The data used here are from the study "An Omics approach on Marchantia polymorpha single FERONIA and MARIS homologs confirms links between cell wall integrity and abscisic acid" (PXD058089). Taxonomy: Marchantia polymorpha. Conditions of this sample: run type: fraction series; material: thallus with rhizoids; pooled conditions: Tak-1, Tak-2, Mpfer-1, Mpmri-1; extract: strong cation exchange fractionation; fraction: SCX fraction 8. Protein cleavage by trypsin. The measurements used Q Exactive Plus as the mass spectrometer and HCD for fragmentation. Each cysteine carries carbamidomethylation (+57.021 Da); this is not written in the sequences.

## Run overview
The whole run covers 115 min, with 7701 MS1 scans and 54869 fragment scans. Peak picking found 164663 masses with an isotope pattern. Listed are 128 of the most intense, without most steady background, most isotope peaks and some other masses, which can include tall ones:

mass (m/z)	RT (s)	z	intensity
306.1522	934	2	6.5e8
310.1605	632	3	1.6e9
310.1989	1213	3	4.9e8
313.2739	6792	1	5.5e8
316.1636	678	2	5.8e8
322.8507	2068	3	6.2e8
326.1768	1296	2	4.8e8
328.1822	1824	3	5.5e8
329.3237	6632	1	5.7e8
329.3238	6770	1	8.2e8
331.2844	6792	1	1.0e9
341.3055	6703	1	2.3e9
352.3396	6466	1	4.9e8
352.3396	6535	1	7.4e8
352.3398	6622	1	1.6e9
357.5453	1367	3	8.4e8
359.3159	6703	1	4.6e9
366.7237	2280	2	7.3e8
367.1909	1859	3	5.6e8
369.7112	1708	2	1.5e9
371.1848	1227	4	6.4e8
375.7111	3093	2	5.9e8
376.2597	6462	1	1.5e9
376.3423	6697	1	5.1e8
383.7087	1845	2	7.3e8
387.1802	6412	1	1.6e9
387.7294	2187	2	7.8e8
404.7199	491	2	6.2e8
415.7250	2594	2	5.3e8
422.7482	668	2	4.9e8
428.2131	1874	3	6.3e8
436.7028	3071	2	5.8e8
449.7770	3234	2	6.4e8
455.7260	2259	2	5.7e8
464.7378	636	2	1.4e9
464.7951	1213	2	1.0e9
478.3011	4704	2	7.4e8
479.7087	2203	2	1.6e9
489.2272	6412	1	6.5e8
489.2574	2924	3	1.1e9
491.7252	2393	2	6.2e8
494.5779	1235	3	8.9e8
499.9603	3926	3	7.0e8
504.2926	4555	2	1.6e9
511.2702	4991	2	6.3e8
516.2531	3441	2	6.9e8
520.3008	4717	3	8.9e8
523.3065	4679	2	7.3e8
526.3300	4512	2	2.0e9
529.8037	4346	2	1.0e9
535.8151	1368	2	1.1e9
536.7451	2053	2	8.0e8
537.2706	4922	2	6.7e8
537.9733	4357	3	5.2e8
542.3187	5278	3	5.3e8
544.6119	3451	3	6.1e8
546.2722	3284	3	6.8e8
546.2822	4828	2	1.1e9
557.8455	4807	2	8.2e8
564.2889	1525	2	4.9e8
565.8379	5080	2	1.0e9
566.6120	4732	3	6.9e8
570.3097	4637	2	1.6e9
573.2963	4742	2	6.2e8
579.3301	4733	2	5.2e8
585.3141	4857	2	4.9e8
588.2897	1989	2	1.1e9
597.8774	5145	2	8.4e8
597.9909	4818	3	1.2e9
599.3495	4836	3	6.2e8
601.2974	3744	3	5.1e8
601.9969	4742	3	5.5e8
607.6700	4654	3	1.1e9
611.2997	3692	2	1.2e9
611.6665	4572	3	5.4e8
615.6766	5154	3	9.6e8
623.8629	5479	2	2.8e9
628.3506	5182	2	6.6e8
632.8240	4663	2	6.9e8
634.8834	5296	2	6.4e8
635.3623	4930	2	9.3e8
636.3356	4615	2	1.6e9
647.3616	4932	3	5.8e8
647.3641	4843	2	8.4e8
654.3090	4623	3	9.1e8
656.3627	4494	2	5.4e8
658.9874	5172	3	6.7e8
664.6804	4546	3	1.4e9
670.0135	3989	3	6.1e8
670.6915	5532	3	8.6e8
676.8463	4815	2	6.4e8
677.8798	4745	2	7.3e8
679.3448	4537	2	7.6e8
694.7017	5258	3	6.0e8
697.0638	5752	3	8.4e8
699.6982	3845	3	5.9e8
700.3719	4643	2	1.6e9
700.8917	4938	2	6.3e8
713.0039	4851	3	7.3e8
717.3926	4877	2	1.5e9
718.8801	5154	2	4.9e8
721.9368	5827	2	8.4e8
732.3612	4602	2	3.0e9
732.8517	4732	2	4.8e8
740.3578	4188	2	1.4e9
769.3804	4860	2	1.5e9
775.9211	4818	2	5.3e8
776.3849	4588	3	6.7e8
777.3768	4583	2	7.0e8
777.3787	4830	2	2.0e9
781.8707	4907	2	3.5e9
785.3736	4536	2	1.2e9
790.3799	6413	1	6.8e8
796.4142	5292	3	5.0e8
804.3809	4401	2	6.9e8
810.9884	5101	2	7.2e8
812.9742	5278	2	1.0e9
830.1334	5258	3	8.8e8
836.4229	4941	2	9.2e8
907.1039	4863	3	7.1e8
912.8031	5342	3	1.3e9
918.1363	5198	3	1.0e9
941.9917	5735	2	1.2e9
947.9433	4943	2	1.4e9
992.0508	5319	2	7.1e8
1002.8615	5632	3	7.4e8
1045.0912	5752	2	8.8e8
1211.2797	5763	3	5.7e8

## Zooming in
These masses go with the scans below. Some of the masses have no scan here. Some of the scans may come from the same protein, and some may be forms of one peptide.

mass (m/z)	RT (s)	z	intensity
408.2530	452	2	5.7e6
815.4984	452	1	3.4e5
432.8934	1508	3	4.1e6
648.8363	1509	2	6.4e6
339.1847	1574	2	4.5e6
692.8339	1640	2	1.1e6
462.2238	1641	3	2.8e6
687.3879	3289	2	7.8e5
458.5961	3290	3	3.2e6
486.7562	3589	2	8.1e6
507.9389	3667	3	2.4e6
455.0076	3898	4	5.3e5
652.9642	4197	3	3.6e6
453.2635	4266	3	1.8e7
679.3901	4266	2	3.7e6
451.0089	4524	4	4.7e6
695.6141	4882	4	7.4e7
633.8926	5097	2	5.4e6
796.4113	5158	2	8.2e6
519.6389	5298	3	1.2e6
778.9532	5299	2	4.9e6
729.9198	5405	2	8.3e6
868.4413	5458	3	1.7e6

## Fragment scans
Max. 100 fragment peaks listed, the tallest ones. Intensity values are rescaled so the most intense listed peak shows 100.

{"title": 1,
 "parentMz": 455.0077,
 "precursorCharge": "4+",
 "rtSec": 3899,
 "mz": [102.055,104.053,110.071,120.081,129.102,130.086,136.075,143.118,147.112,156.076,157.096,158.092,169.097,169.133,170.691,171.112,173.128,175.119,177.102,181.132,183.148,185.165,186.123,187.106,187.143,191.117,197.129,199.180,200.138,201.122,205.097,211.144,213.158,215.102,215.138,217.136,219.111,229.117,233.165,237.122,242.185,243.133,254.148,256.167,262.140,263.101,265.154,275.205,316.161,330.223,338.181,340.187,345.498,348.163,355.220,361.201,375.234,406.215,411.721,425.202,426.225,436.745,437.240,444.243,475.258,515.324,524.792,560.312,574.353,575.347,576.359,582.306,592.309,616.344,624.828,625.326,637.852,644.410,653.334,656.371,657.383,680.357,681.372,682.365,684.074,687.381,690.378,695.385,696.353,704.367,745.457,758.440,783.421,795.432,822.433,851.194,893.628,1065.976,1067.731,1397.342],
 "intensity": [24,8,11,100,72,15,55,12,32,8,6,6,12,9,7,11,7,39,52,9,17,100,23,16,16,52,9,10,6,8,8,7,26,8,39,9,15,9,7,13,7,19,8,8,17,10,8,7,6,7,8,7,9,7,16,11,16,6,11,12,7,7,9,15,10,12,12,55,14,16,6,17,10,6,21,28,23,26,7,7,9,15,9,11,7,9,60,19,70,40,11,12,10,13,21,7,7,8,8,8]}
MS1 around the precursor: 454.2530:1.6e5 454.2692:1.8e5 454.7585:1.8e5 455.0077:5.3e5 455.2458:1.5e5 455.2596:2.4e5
ID: VDTKVPIEITM(+15.99)GELKK
Posterior probability: 0.90
Labelled peaks: 147.112 [y1] | 275.205 [y2] | 574.353 [y5] | 361.201 [y6^2+] | 822.433 [y7] | 411.721 [y7^2+] | 637.852 [y11^2+] | 687.381 [y12^2+] | 215.102 [b2] | 444.243 [b4] | 129.102 [y1-H2O] | 130.086 [y1-NH3] | 704.367 [y6-NH3] | 758.440 [y7-CH4SO] | 187.106 [a2] | 102.055 [E immonium] | 104.053 [M immonium]

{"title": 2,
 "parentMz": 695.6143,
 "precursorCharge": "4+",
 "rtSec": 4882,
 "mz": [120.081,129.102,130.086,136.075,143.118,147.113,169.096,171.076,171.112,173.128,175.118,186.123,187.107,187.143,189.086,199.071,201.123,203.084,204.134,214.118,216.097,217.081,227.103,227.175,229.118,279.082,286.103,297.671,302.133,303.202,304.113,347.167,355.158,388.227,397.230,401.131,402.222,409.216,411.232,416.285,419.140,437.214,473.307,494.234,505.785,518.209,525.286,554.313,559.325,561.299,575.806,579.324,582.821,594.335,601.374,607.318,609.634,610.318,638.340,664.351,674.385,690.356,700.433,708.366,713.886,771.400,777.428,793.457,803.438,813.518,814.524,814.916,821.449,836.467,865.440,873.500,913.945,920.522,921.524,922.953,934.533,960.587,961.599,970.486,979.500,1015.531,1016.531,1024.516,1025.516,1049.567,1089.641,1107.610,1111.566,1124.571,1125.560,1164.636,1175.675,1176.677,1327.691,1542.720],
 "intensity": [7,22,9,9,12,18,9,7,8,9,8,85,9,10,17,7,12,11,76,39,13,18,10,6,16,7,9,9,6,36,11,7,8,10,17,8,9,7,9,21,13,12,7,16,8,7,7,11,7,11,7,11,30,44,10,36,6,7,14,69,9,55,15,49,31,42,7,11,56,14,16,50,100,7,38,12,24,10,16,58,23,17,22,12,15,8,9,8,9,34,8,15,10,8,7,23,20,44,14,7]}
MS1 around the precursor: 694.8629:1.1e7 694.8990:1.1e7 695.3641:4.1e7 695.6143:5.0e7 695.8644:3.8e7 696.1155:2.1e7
ID: AVEHGITLLDTSDVYGPHTNEILVGK as its M+1 isotope
Posterior probability: 0.99
Labelled peaks: 147.113 [y1] | 204.134 [y2] | 303.202 [y3] | 416.285 [y4] | 873.500 [y8] | 505.785 [y9^2+] | 1107.610 [y10] | 554.313 [y10^2+] | 1164.636 [y11] | 582.821 [y11^2+] | 1327.691 [y12] | 664.351 [y12^2+] | 713.886 [y13^2+] | 771.400 [y14^2+] | 814.916 [y15^2+] | 865.440 [y16^2+] | 922.953 [y17^2+] | 979.500 [y18^2+] | 171.112 [b2] | 437.214 [b4] | 494.234 [b5] | 607.318 [b6] | 708.366 [b7] | 821.449 [b8] | 411.232 [b8^2+] | 934.533 [b9] | 1049.567 [b10] | 525.286 [b10^2+] | 575.806 [b11^2+] | 129.102 [y1-H2O] | 130.086 [y1-NH3] | 186.123 [y2-H2O] | 187.107 [y2-NH3] | 913.945 [y17-H2O^2+] | 970.486 [y18-H2O^2+] | 690.356 [b7-H2O] | 803.438 [b8-H2O] | 402.222 [b8-H2O^2+] | 610.318 [b12-H2O^2+] | 143.118 [a2] | 409.216 [a4] | 579.324 [a6] | 793.457 [a8] | 171.076 [int. TS-H2O] | 189.086 [int. TS] | 199.071 [int. DT-H2O] | 201.123 [int. VE-CO] | 216.097 [int. TN] | 217.081 [int. DT] | 227.175 [int. LL] | 229.118 [int. VE] | 286.103 [int. DTS-H2O] | 302.133 [int. SDV] | 304.113 [int. DTS] | 419.140 [int. DTSD] | 136.075 [Y immonium]

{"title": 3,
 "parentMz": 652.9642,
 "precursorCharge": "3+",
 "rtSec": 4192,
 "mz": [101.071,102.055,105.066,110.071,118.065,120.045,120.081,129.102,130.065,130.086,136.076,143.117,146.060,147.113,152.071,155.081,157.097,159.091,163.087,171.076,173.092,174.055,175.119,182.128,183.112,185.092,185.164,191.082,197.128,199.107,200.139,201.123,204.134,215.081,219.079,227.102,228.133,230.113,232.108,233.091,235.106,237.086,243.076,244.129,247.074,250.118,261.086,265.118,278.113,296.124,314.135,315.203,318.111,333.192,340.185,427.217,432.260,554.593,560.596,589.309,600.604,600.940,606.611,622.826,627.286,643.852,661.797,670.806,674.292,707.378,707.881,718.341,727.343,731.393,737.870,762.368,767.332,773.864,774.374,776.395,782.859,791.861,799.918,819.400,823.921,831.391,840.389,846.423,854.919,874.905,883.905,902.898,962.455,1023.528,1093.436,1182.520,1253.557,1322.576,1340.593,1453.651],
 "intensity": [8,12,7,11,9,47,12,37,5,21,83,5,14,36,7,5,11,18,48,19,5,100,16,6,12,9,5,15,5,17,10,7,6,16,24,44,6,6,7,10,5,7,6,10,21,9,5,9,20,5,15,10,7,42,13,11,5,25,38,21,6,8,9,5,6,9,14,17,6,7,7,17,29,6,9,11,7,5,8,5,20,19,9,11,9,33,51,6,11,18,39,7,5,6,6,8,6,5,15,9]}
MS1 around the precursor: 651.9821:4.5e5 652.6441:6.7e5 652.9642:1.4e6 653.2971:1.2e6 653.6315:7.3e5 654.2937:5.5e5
ID: no confident match

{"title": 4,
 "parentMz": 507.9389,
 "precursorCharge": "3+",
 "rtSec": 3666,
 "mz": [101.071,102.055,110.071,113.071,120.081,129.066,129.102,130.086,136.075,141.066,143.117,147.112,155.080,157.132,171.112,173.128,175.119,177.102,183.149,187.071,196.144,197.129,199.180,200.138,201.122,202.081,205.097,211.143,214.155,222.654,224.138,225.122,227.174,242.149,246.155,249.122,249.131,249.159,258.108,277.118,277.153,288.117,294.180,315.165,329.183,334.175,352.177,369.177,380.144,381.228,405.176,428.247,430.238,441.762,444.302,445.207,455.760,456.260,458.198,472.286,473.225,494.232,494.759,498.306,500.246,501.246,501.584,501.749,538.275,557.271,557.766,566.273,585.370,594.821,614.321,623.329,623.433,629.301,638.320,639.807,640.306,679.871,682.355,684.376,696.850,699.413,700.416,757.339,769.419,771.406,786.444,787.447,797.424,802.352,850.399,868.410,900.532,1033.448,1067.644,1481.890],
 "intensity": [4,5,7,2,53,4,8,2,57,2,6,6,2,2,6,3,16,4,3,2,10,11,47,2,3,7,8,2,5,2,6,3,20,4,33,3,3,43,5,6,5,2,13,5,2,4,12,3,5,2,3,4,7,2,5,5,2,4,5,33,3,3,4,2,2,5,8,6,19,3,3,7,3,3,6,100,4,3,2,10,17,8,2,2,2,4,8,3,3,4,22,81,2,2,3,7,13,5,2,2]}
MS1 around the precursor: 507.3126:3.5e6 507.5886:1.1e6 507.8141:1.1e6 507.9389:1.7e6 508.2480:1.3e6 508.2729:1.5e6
ID: YIGLSEASAADIRR
Posterior probability: 0.99
Labelled peaks: 175.119 [y1] | 444.302 [y3] | 222.654 [y3^2+] | 430.238 [y8^2+] | 494.759 [y9^2+] | 538.275 [y10^2+] | 594.821 [y11^2+] | 623.329 [y12^2+] | 679.871 [y13^2+] | 277.153 [b2] | 334.175 [b3] | 684.376 [y6-NH3] | 771.406 [y7-NH3] | 614.321 [y12-H2O^2+] | 249.159 [a2] | 258.108 [int. AAD] | 288.117 [int. SEA] | 102.055 [E immonium] | 136.075 [Y immonium]

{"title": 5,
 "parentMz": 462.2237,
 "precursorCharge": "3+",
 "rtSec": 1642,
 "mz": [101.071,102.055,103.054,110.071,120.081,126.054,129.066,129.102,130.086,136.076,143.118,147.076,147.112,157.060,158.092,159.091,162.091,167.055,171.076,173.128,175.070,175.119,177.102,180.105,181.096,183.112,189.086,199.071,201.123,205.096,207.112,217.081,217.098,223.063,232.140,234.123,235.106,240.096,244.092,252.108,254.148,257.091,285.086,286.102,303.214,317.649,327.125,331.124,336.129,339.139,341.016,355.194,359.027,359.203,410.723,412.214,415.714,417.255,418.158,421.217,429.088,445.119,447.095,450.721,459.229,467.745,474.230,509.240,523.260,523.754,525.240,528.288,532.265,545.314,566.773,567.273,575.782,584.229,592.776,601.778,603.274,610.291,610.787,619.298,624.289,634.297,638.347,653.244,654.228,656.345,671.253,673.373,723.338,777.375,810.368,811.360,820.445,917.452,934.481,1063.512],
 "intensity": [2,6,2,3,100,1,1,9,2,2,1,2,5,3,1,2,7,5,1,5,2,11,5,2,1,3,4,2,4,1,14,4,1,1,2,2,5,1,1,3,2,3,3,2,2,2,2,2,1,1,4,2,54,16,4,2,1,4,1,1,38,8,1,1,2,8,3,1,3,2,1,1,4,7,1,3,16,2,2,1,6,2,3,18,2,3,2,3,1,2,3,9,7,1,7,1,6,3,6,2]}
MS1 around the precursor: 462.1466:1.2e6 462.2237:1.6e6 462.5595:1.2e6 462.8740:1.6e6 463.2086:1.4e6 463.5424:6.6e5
ID: FSSENFQQNKR
Posterior probability: 0.99
Labelled peaks: 175.119 [y1] | 303.214 [y2] | 417.255 [y3] | 545.314 [y4] | 673.373 [y5] | 820.445 [y6] | 410.723 [y6^2+] | 934.481 [y7] | 467.745 [y7^2+] | 532.265 [y8^2+] | 575.782 [y9^2+] | 619.298 [y10^2+] | 235.106 [b2] | 158.092 [y1-NH3] | 528.288 [y4-NH3] | 656.345 [y5-NH3] | 917.452 [y7-NH3] | 459.229 [y7-NH3^2+] | 523.260 [y8-H2O^2+] | 523.754 [y8-NH3^2+] | 566.773 [y9-H2O^2+] | 567.273 [y9-NH3^2+] | 610.291 [y10-H2O^2+] | 610.787 [y10-NH3^2+] | 217.098 [b2-H2O] | 207.112 [a2] | 147.076 [int. SS-CO] | 157.060 [int. SS-H2O] | 175.070 [int. SS] | 189.086 [int. SE-CO] | 199.071 [int. SE-H2O] | 217.081 [int. SE] | 244.092 [int. EN] | 331.124 [int. SEN] | 418.158 [int. SSEN] | 101.071 [Q immonium] | 102.055 [E immonium] | 120.081 [F immonium]
Probably co-isolated: NHSMNSLEDPSR/3 at m/z 462.87, with 252.108 [b2] | 339.139 [b3] | 359.203 [y3] | 474.230 [y4] | 603.274 [y5] | 671.253 [b6]

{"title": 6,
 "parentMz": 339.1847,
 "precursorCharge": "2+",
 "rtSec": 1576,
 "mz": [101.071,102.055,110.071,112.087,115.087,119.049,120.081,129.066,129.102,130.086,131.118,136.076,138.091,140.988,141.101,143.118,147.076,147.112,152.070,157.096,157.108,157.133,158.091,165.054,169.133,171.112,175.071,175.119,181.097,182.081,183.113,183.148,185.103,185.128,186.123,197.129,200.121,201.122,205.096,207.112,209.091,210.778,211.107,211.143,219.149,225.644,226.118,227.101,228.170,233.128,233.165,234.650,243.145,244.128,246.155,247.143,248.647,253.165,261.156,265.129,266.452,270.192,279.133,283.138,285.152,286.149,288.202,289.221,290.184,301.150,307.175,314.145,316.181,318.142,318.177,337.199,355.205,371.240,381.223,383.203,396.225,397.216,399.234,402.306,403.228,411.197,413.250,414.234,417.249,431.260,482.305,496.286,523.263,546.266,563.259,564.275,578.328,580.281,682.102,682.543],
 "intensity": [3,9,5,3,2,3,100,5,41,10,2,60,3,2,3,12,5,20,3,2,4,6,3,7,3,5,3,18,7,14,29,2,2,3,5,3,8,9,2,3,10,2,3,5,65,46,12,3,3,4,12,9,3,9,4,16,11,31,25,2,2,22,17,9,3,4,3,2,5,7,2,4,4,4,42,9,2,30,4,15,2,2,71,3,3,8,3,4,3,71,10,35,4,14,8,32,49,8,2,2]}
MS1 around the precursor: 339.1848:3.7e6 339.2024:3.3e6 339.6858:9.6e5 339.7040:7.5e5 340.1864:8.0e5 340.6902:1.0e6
ID: not identified

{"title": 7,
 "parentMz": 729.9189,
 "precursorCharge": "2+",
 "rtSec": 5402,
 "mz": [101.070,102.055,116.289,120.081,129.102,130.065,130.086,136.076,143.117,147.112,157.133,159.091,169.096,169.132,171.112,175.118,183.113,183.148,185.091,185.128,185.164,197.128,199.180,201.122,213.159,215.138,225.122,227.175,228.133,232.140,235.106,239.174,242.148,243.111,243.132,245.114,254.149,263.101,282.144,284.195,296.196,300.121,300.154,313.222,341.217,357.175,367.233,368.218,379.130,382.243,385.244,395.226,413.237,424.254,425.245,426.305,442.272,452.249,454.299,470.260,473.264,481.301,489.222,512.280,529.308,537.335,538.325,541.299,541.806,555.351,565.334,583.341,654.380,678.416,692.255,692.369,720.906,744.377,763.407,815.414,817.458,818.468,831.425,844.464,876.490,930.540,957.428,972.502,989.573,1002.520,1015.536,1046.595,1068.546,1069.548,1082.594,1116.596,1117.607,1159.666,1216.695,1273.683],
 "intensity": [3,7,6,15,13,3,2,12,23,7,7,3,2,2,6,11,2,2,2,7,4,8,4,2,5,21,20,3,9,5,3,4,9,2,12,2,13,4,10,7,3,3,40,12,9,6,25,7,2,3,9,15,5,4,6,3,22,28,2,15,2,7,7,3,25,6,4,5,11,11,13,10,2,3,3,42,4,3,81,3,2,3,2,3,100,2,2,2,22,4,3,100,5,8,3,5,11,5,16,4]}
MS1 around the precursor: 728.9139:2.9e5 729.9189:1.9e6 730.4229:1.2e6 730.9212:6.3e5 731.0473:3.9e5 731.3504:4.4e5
ID: ELGIGIIAYSPLGR
Posterior probability: 0.99
Labelled peaks: 175.118 [y1] | 232.140 [y2] | 442.272 [y4] | 529.308 [y5] | 692.369 [y6] | 763.407 [y7] | 876.490 [y8] | 989.573 [y9] | 1046.595 [y10] | 1159.666 [y11] | 1216.695 [y12] | 243.132 [b2] | 300.154 [b3] | 413.237 [b4] | 470.260 [b5] | 583.341 [b6] | 425.245 [y4-NH3] | 512.280 [y5-NH3] | 225.122 [b2-H2O] | 282.144 [b3-H2O] | 395.226 [b4-H2O] | 452.249 [b5-H2O] | 565.334 [b6-H2O] | 678.416 [b7-H2O] | 102.055 [a1] | 215.138 [a2] | 385.244 [a4] | 555.351 [a6] | 720.906 [parent-H2O^2+] | 143.117 [int. LG-CO] | 157.133 [int. IA-CO] | 171.112 [int. LG] | 185.091 [int. SP] | 185.128 [int. IA] | 199.180 [int. II-CO] | 227.175 [int. II] | 228.133 [int. GIG] | 235.106 [int. AY] | 284.195 [int. LGI] | 341.217 [int. LGIG] | 136.076 [Y immonium]

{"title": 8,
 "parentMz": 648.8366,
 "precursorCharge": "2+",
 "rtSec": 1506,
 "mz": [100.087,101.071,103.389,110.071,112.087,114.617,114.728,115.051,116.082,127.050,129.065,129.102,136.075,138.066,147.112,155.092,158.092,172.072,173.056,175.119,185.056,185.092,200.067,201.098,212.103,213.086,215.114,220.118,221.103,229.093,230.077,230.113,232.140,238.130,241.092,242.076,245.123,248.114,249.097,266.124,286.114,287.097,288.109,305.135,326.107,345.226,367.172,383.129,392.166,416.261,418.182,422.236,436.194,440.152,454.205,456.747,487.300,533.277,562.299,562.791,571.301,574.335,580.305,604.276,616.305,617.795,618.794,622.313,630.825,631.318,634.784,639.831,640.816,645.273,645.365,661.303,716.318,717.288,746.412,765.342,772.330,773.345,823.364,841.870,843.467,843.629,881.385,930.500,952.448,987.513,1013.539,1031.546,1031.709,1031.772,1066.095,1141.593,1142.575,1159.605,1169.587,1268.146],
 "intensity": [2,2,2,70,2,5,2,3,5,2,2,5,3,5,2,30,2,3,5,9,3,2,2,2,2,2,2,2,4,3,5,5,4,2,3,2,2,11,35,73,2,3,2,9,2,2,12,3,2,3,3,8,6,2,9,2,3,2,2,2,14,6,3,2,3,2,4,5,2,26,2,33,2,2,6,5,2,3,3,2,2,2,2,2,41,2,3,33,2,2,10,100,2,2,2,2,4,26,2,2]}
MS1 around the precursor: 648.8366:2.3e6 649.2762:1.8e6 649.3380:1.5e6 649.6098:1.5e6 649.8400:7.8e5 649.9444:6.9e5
ID: HQTSPTASAALGR
Posterior probability: 0.99
Labelled peaks: 175.119 [y1] | 232.140 [y2] | 345.226 [y3] | 416.261 [y4] | 487.300 [y5] | 574.335 [y6] | 645.365 [y7] | 746.412 [y8] | 843.467 [y9] | 422.236 [y9^2+] | 930.500 [y10] | 1031.546 [y11] | 1159.605 [y12] | 580.305 [y12^2+] | 266.124 [b2] | 367.172 [b3] | 454.205 [b4] | 952.448 [b10] | 158.092 [y1-NH3] | 215.114 [y2-NH3] | 456.747 [y10-H2O^2+] | 1013.539 [y11-H2O] | 1141.593 [y12-H2O] | 1142.575 [y12-NH3] | 571.301 [y12-H2O^2+] | 248.114 [b2-H2O] | 249.097 [b2-NH3] | 436.194 [b4-H2O] | 238.130 [a2] | 639.831 [parent-H2O^2+] | 185.092 [int. SP] | 212.103 [int. QT-H2O] | 230.113 [int. QT] | 101.071 [Q immonium] | 110.071 [H immonium] | 112.087 [R-NH3 immonium]

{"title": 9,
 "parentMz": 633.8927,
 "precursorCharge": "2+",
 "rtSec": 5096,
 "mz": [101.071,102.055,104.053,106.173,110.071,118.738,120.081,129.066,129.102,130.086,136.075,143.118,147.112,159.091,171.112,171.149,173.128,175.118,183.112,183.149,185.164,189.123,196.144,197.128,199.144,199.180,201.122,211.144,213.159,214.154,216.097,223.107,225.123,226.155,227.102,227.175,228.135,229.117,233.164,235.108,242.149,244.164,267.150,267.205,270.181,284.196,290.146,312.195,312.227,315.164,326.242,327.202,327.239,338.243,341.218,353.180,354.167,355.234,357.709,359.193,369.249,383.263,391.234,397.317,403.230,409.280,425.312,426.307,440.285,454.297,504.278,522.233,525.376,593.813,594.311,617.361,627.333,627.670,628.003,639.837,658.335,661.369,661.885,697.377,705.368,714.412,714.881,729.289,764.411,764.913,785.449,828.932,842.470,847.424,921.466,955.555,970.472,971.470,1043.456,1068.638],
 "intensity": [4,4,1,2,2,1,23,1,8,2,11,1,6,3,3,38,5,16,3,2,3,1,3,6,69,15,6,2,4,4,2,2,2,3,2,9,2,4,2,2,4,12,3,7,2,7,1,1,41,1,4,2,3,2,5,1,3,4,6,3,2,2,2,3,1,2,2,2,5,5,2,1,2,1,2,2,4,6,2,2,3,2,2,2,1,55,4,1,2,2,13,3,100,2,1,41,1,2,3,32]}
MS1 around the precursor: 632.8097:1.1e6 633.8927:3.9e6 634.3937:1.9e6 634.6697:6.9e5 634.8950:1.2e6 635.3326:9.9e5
ID: VVLLGAPLTLDR
Posterior probability: 0.99
Labelled peaks: 175.118 [y1] | 290.146 [y2] | 403.230 [y3] | 504.278 [y4] | 617.361 [y5] | 714.412 [y6] | 357.709 [y6^2+] | 785.449 [y7] | 842.470 [y8] | 955.555 [y9] | 1068.638 [y10] | 199.144 [b2] | 312.227 [b3] | 425.312 [b4] | 171.149 [a2] | 397.317 [a4] | 101.071 [int. GA-CO] | 129.066 [int. GA] | 143.118 [int. LG-CO] | 171.112 [int. LG] | 183.149 [int. PL-CO] | 185.164 [int. VL-CO] | 199.180 [int. LL-CO] | 201.122 [int. LD-CO] | 211.144 [int. PL] | 213.159 [int. VL] | 227.175 [int. LL] | 229.117 [int. LD] | 242.149 [int. LGA] | 284.196 [int. LLG] | 326.242 [int. VLL] | 355.234 [int. LLGA] | 383.263 [int. VLLG]

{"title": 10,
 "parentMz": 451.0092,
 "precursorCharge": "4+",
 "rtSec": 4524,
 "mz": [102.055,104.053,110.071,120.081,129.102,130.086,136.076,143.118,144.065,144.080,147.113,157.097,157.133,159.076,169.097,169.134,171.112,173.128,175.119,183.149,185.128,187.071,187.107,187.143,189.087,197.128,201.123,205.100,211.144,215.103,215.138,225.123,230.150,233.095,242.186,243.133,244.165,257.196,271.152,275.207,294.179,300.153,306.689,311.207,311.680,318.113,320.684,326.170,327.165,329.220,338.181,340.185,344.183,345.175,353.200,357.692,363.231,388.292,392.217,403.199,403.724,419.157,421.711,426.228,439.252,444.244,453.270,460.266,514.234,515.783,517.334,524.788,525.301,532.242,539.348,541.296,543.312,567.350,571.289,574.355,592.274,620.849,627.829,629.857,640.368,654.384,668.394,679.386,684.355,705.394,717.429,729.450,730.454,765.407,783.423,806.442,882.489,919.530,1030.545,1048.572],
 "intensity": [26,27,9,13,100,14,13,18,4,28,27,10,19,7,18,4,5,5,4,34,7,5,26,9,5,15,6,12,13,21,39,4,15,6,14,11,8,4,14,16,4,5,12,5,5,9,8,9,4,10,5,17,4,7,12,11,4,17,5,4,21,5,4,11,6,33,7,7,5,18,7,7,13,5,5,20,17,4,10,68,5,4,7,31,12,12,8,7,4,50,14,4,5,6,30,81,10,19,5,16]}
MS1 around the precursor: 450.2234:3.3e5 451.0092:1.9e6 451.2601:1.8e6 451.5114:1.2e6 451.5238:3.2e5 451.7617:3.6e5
Compared with scan 1, the neutral mass is about 15.99 Da lighter. The peaks in common include scan 1's b2, b4, y1, y2 and y5. Moved by the same mass, divided by the ion's charge: scan 1's y6^2+ to 353.200, y7 to 806.442, y7^2+ to 403.724, y11^2+ to 629.857, y12^2+ to 679.386.
ID: VDTKVPIEITMGELKK
Posterior probability: 0.99
Labelled peaks: 147.113 [y1] | 275.207 [y2] | 388.292 [y3] | 517.334 [y4] | 574.355 [y5] | 705.394 [y6] | 353.200 [y6^2+] | 806.442 [y7] | 403.724 [y7^2+] | 919.530 [y8] | 460.266 [y8^2+] | 1048.572 [y9] | 524.788 [y9^2+] | 629.857 [y11^2+] | 679.386 [y12^2+] | 215.103 [b2] | 444.244 [b4] | 543.312 [b5] | 640.368 [b6] | 320.684 [b6^2+] | 882.489 [b8] | 129.102 [y1-H2O] | 130.086 [y1-NH3] | 257.196 [y2-H2O] | 1030.545 [y9-H2O] | 515.783 [y9-H2O^2+] | 620.849 [y11-H2O^2+] | 426.228 [b4-H2O] | 525.301 [b5-H2O] | 311.680 [b6-H2O^2+] | 187.107 [a2] | 159.076 [int. GE-CO] | 169.134 [int. VP-CO] | 183.149 [int. PI-CO] | 187.071 [int. GE] | 187.143 [int. IT-CO] | 197.128 [int. VP] | 205.100 [int. TM-CO] | 211.144 [int. PI] | 215.138 [int. IT] | 225.123 [int. IE-H2O] | 230.150 [int. TK] | 233.095 [int. TM] | 242.186 [int. LK] | 243.133 [int. IE] | 300.153 [int. GEL] | 311.207 [int. TKV-H2O] | 318.113 [int. MGE] | 326.170 [int. EIT-H2O] | 327.165 [int. DTK-H2O] | 329.220 [int. TKV] | 340.185 [int. PIE] | 344.183 [int. EIT] | 345.175 [int. DTK] | 403.199 [int. ITMG] | 419.157 [int. TMGE] | 439.252 [int. VPIE] | 453.270 [int. PIEI] | 102.055 [E immonium] | 104.053 [M immonium]

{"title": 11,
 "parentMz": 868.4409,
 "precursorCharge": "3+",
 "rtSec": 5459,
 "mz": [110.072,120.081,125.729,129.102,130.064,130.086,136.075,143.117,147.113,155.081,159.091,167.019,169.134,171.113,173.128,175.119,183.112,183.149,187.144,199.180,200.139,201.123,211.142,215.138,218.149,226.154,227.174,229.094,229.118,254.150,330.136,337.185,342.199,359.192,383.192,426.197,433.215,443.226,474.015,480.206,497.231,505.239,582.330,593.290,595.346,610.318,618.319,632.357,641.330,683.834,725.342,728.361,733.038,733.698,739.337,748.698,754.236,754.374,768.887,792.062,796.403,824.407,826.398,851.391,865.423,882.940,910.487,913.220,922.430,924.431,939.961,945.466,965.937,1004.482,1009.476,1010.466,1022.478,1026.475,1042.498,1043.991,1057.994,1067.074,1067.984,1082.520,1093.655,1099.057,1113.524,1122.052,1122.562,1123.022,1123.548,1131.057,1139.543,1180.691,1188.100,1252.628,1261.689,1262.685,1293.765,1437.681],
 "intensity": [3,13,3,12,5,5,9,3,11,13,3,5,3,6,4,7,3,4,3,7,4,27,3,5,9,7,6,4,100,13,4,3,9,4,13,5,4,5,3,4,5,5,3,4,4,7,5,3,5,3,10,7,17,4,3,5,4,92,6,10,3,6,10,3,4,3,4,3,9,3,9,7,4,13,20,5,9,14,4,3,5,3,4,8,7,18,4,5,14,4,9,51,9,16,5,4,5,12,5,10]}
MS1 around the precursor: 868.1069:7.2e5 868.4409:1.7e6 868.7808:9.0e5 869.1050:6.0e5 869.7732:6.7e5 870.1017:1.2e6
ID: VEIPGVENIDVSDIISGHSM(+15.99)YLAK as its M+1 isotope
Posterior probability: 0.99
Labelled peaks: 147.113 [y1] | 218.149 [y2] | 641.330 [y5] | 728.361 [y6] | 865.423 [y7] | 433.215 [y7^2+] | 922.430 [y8] | 1009.476 [y9] | 505.239 [y9^2+] | 1122.562 [y10] | 618.319 [y11^2+] | 1437.681 [y13] | 768.887 [y14^2+] | 826.398 [y15^2+] | 882.940 [y16^2+] | 939.961 [y17^2+] | 1004.482 [y18^2+] | 1082.520 [y20^2+] | 1131.057 [y21^2+] | 754.374 [y21^3+] | 792.062 [y22^3+] | 229.118 [b2] | 342.199 [b3] | 595.346 [b6] | 1252.628 [b12] | 129.102 [y1-H2O] | 130.086 [y1-NH3] | 200.139 [y2-H2O] | 1099.057 [y21-CH4SO^2+] | 1122.052 [y21-H2O^2+] | 201.123 [a2] | 155.081 [int. PG] | 183.149 [int. IP-CO] | 199.180 [int. II-CO] | 211.142 [int. IP] | 227.174 [int. II] | 254.150 [int. PGV] | 383.192 [int. PGVE] | 497.231 [int. PGVEN] | 610.318 [int. PGVENI] | 110.072 [H immonium] | 136.075 [Y immonium]

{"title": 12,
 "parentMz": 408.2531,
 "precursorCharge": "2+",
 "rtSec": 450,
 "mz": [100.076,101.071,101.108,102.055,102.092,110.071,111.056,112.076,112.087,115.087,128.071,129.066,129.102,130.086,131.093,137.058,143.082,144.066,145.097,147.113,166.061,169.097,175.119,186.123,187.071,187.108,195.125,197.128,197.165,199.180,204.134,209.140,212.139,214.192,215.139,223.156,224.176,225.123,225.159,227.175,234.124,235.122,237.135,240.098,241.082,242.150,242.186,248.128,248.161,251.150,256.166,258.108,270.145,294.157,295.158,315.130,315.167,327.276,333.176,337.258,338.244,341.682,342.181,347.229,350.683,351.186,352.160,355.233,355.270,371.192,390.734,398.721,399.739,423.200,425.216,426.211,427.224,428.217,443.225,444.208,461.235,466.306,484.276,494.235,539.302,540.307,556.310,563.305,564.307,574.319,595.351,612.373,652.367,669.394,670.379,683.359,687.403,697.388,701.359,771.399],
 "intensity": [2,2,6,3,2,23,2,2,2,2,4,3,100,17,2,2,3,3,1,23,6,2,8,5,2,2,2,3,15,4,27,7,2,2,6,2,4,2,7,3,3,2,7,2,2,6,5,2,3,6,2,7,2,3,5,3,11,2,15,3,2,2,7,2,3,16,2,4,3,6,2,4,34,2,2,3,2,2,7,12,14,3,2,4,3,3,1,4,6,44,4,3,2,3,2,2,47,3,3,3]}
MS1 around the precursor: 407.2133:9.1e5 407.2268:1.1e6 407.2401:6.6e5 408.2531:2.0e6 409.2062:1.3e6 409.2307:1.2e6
ID: KLIQEGK
Posterior probability: 0.99
Labelled peaks: 147.113 [y1] | 204.134 [y2] | 333.176 [y3] | 461.235 [y4] | 574.319 [y5] | 687.403 [y6] | 242.186 [b2] | 355.270 [b3] | 612.373 [b5] | 669.394 [b6] | 129.102 [y1-H2O] | 130.086 [y1-NH3] | 186.123 [y2-H2O] | 187.108 [y2-NH3] | 315.167 [y3-H2O] | 443.225 [y4-H2O] | 444.208 [y4-NH3] | 556.310 [y5-H2O] | 670.379 [y6-NH3] | 224.176 [b2-H2O] | 225.159 [b2-NH3] | 337.258 [b3-H2O] | 338.244 [b3-NH3] | 466.306 [b4-NH3] | 595.351 [b5-NH3] | 652.367 [b6-NH3] | 101.108 [a1] | 214.192 [a2] | 327.276 [a3] | 399.739 [parent-NH3^2+] | 187.071 [int. EG] | 199.180 [int. LI-CO] | 227.175 [int. LI] | 240.098 [int. QE-H2O] | 242.150 [int. IQ] | 258.108 [int. QE] | 315.130 [int. QEG] | 355.233 [int. LIQ] | 371.192 [int. IQE] | 428.217 [int. IQEG] | 484.276 [int. LIQE] | 101.071 [Q immonium] | 102.055 [E immonium]

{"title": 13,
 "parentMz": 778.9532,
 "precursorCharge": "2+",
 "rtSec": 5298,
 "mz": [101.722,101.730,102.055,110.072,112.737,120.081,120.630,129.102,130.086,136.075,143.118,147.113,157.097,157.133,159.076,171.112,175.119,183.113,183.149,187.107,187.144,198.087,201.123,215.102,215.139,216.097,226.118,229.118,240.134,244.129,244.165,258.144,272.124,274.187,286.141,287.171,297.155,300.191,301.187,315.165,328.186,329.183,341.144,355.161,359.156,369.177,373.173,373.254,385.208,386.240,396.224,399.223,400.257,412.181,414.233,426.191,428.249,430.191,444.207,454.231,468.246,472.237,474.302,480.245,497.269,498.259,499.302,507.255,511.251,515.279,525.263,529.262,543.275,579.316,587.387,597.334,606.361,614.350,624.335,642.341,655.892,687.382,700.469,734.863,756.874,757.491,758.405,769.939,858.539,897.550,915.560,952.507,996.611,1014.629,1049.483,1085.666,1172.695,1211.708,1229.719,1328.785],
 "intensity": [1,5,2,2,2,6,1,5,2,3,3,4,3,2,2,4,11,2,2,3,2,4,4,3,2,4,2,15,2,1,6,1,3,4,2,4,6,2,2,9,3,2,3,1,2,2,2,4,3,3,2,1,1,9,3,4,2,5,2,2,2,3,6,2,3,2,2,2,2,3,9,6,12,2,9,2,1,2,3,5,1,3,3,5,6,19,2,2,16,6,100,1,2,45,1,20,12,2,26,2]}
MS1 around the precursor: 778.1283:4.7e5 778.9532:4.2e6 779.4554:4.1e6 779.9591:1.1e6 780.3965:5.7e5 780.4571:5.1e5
ID: LDVGSAVGTGILTVVR
Posterior probability: 0.99
Labelled peaks: 175.119 [y1] | 274.187 [y2] | 373.254 [y3] | 474.302 [y4] | 587.387 [y5] | 700.469 [y6] | 757.491 [y7] | 858.539 [y8] | 915.560 [y9] | 1014.629 [y10] | 1085.666 [y11] | 1172.695 [y12] | 1229.719 [y13] | 1328.785 [y14] | 229.118 [b2] | 328.186 [b3] | 385.208 [b4] | 472.237 [b5] | 543.275 [b6] | 642.341 [b7] | 897.550 [y9-H2O] | 996.611 [y10-H2O] | 499.302 [y10-NH3^2+] | 1211.708 [y13-H2O] | 606.361 [y13-H2O^2+] | 655.892 [y14-H2O^2+] | 454.231 [b5-H2O] | 525.263 [b6-H2O] | 624.335 [b7-H2O] | 952.507 [b11-H2O] | 201.123 [a2] | 300.191 [a3] | 515.279 [a6] | 614.350 [a7] | 769.939 [parent-H2O^2+] | 129.102 [int. VG-CO] | 143.118 [int. AV-CO] | 157.097 [int. VG] | 159.076 [int. SA] | 171.112 [int. AV] | 187.107 [int. DV-CO] | 187.144 [int. LT-CO] | 198.087 [int. GSA-H2O] | 215.102 [int. DV] | 215.139 [int. LT] | 216.097 [int. GSA] | 226.118 [int. VGS-H2O] | 240.134 [int. SAV-H2O] | 244.129 [int. VGS] | 258.144 [int. SAV] | 272.124 [int. DVG] | 315.165 [int. VGSA] | 329.183 [int. AVGT] | 359.156 [int. DVGS]

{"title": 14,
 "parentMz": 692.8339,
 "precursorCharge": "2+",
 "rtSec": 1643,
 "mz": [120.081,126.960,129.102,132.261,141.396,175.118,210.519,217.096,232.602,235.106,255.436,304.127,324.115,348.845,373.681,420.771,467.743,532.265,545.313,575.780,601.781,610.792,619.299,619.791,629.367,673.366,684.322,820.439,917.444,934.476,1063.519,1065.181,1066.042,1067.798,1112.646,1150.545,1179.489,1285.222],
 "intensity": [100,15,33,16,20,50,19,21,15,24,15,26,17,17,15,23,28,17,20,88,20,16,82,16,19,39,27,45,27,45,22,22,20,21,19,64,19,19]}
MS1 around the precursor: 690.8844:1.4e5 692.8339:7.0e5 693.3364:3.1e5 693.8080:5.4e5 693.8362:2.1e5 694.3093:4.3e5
Same neutral mass as scan 5, in a different charge state and at about the same time. Recurring here: scan 5's y4, y5, y6, y7, y7^2+, y8^2+, y9^2+ and y10^2+.
ID: FSSENFQQNKR
Posterior probability: 0.99
Labelled peaks: 175.118 [y1] | 545.313 [y4] | 673.366 [y5] | 820.439 [y6] | 934.476 [y7] | 467.743 [y7^2+] | 1063.519 [y8] | 532.265 [y8^2+] | 1150.545 [y9] | 575.780 [y9^2+] | 619.299 [y10^2+] | 235.106 [b2] | 917.444 [y7-NH3] | 217.096 [b2-H2O] | 304.127 [b3-H2O] | 684.322 [parent-NH3^2+] | 120.081 [F immonium]

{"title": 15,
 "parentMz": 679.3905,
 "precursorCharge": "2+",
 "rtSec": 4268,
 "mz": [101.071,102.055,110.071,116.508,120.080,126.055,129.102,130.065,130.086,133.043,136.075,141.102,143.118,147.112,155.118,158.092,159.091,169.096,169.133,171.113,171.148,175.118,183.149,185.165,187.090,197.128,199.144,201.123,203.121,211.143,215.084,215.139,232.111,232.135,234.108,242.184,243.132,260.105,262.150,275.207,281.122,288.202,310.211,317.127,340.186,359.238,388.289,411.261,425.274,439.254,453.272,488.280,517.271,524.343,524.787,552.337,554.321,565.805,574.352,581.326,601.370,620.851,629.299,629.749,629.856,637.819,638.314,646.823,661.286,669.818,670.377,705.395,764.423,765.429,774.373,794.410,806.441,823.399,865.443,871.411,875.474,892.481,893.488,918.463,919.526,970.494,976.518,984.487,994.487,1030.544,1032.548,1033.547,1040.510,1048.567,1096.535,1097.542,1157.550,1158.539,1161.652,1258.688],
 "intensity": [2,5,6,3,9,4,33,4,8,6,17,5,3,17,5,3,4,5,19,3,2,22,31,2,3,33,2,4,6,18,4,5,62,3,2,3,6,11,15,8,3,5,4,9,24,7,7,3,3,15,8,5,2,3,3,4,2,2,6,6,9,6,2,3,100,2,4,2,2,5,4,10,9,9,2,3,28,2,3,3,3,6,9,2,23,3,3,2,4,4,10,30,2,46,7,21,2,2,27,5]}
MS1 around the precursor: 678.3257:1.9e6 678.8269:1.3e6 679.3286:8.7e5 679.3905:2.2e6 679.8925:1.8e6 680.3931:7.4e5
Against scan 10, this peptide measures about 443.24 Da lighter. Recurring here: that scan's y3, y5, y6, y7, y8, y9, y9^2+ and y11^2+. Shifted by that mass: that scan's b6 to 197.128 (b2 here), b8 to 439.254 (b4 here).
ID: VPIEITMGELKK
Posterior probability: 0.99
Labelled peaks: 147.112 [y1] | 275.207 [y2] | 388.289 [y3] | 574.352 [y5] | 705.395 [y6] | 806.441 [y7] | 919.526 [y8] | 1048.567 [y9] | 524.787 [y9^2+] | 1161.652 [y10] | 581.326 [y10^2+] | 629.856 [y11^2+] | 197.128 [b2] | 310.211 [b3] | 439.254 [b4] | 552.337 [b5] | 970.494 [b9] | 129.102 [y1-H2O] | 130.086 [y1-NH3] | 620.851 [y11-H2O^2+] | 169.133 [a2] | 411.261 [a4] | 524.343 [a5] | 670.377 [parent-H2O^2+] | 183.149 [int. PI-CO] | 211.143 [int. PI] | 215.139 [int. IT] | 242.184 [int. LK] | 243.132 [int. IE] | 340.186 [int. PIE] | 453.272 [int. PIEI] | 102.055 [E immonium]

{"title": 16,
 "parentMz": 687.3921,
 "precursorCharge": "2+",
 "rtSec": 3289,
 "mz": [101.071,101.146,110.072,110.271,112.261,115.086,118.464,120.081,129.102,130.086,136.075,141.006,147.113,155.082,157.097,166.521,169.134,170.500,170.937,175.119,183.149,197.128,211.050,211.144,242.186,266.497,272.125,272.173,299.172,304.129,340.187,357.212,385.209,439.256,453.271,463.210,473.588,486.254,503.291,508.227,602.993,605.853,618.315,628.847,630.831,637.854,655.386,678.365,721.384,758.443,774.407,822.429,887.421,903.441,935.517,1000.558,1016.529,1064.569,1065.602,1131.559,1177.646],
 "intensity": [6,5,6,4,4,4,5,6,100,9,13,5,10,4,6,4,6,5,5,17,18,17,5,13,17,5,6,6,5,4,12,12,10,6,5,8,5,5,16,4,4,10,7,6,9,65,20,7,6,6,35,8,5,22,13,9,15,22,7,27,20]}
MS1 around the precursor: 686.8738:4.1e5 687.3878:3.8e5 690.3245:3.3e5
Against scan 15, the neutral mass is about 16.00 Da heavier. Shared peaks include that scan's b2, b4 and y1. Shifted by that mass: that scan's y6 to 721.384, y7 to 822.429, y8 to 935.517, y9 to 1064.569, y10 to 1177.646.
ID: VPIEITM(+15.99)GELKK
Posterior probability: 0.99
Labelled peaks: 147.113 [y1] | 721.384 [y6] | 822.429 [y7] | 935.517 [y8] | 1064.569 [y9] | 1177.646 [y10] | 637.854 [y11^2+] | 197.128 [b2] | 439.256 [b4] | 129.102 [y1-H2O] | 130.086 [y1-NH3] | 758.443 [y7-CH4SO] | 605.853 [y11-CH4SO^2+] | 628.847 [y11-H2O^2+] | 169.134 [a2] | 655.386 [parent-CH4SO^2+] | 340.187 [int. PIE] | 453.271 [int. PIEI]

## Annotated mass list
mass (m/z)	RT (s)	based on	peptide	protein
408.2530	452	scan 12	KLIQEGK	NADP-dependent oxidoreductase domain-containing protein (A0A176WPC2)
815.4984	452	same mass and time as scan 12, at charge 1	KLIQEGK	NADP-dependent oxidoreductase domain-containing protein (A0A176WPC2)
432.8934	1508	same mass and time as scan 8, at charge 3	HQTSPTASAALGR	Uncharacterized protein (A0A176W5X2)
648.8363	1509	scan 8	HQTSPTASAALGR	Uncharacterized protein (A0A176W5X2)
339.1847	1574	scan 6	no label	-
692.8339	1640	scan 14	FSSENFQQNKR	NADP-dependent oxidoreductase domain-containing protein (A0A176WPC2)
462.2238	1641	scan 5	FSSENFQQNKR	NADP-dependent oxidoreductase domain-containing protein (A0A176WPC2)
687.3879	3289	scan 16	VPIEITM(+15.99)GELKK	NADP-dependent oxidoreductase domain-containing protein (A0A176WPC2)
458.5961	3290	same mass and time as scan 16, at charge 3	VPIEITM(+15.99)GELKK	NADP-dependent oxidoreductase domain-containing protein (A0A176WPC2)
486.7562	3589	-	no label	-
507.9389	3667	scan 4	YIGLSEASAADIRR	NADP-dependent oxidoreductase domain-containing protein (A0A176WPC2)
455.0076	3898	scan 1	VDTKVPIEITM(+15.99)GELKK	NADP-dependent oxidoreductase domain-containing protein (A0A176WPC2)
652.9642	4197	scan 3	no label	-
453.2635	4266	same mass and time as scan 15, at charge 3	VPIEITMGELKK	NADP-dependent oxidoreductase domain-containing protein (A0A176WPC2)
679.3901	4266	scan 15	VPIEITMGELKK	NADP-dependent oxidoreductase domain-containing protein (A0A176WPC2)
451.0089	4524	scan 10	VDTKVPIEITMGELKK	NADP-dependent oxidoreductase domain-containing protein (A0A176WPC2)
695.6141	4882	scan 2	AVEHGITLLDTSDVYGPHTNEILVGK as its M+1 isotope	NADP-dependent oxidoreductase domain-containing protein (A0A176WPC2)
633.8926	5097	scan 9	VVLLGAPLTLDR	DUF726 domain-containing protein (A0A176VNF0)
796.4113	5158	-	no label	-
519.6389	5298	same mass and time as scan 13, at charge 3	LDVGSAVGTGILTVVR	Uncharacterized protein (A0A176W5X2)
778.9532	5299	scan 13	LDVGSAVGTGILTVVR	Uncharacterized protein (A0A176W5X2)
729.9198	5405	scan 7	ELGIGIIAYSPLGR	NADP-dependent oxidoreductase domain-containing protein (A0A176WPC2)
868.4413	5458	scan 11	VEIPGVENIDVSDIISGHSM(+15.99)YLAK as its M+1 isotope	DUF726 domain-containing protein (A0A176VNF0)

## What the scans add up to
- Scans 1, 2, 4, 5, 7, 10, 12, 14, 15 and 16: 7 peptides of NADP-dependent oxidoreductase domain-containing protein (AXG93_2891s1570, A0A176WPC2). These scans cover residues 45-70, 127-148, 151-164, 195-208 and 231-241 of its 338 residues.
- Scans 8 and 13: 2 peptides of Uncharacterized protein (AXG93_115s1610, A0A176W5X2). These scans cover residues 125-137 and 196-211 of its 492 residues.
- Scans 9 and 11: 2 peptides of DUF726 domain-containing protein (AXG93_2381s1060, A0A176VNF0). These scans cover residues 673-684 and 728-751 of its 781 residues.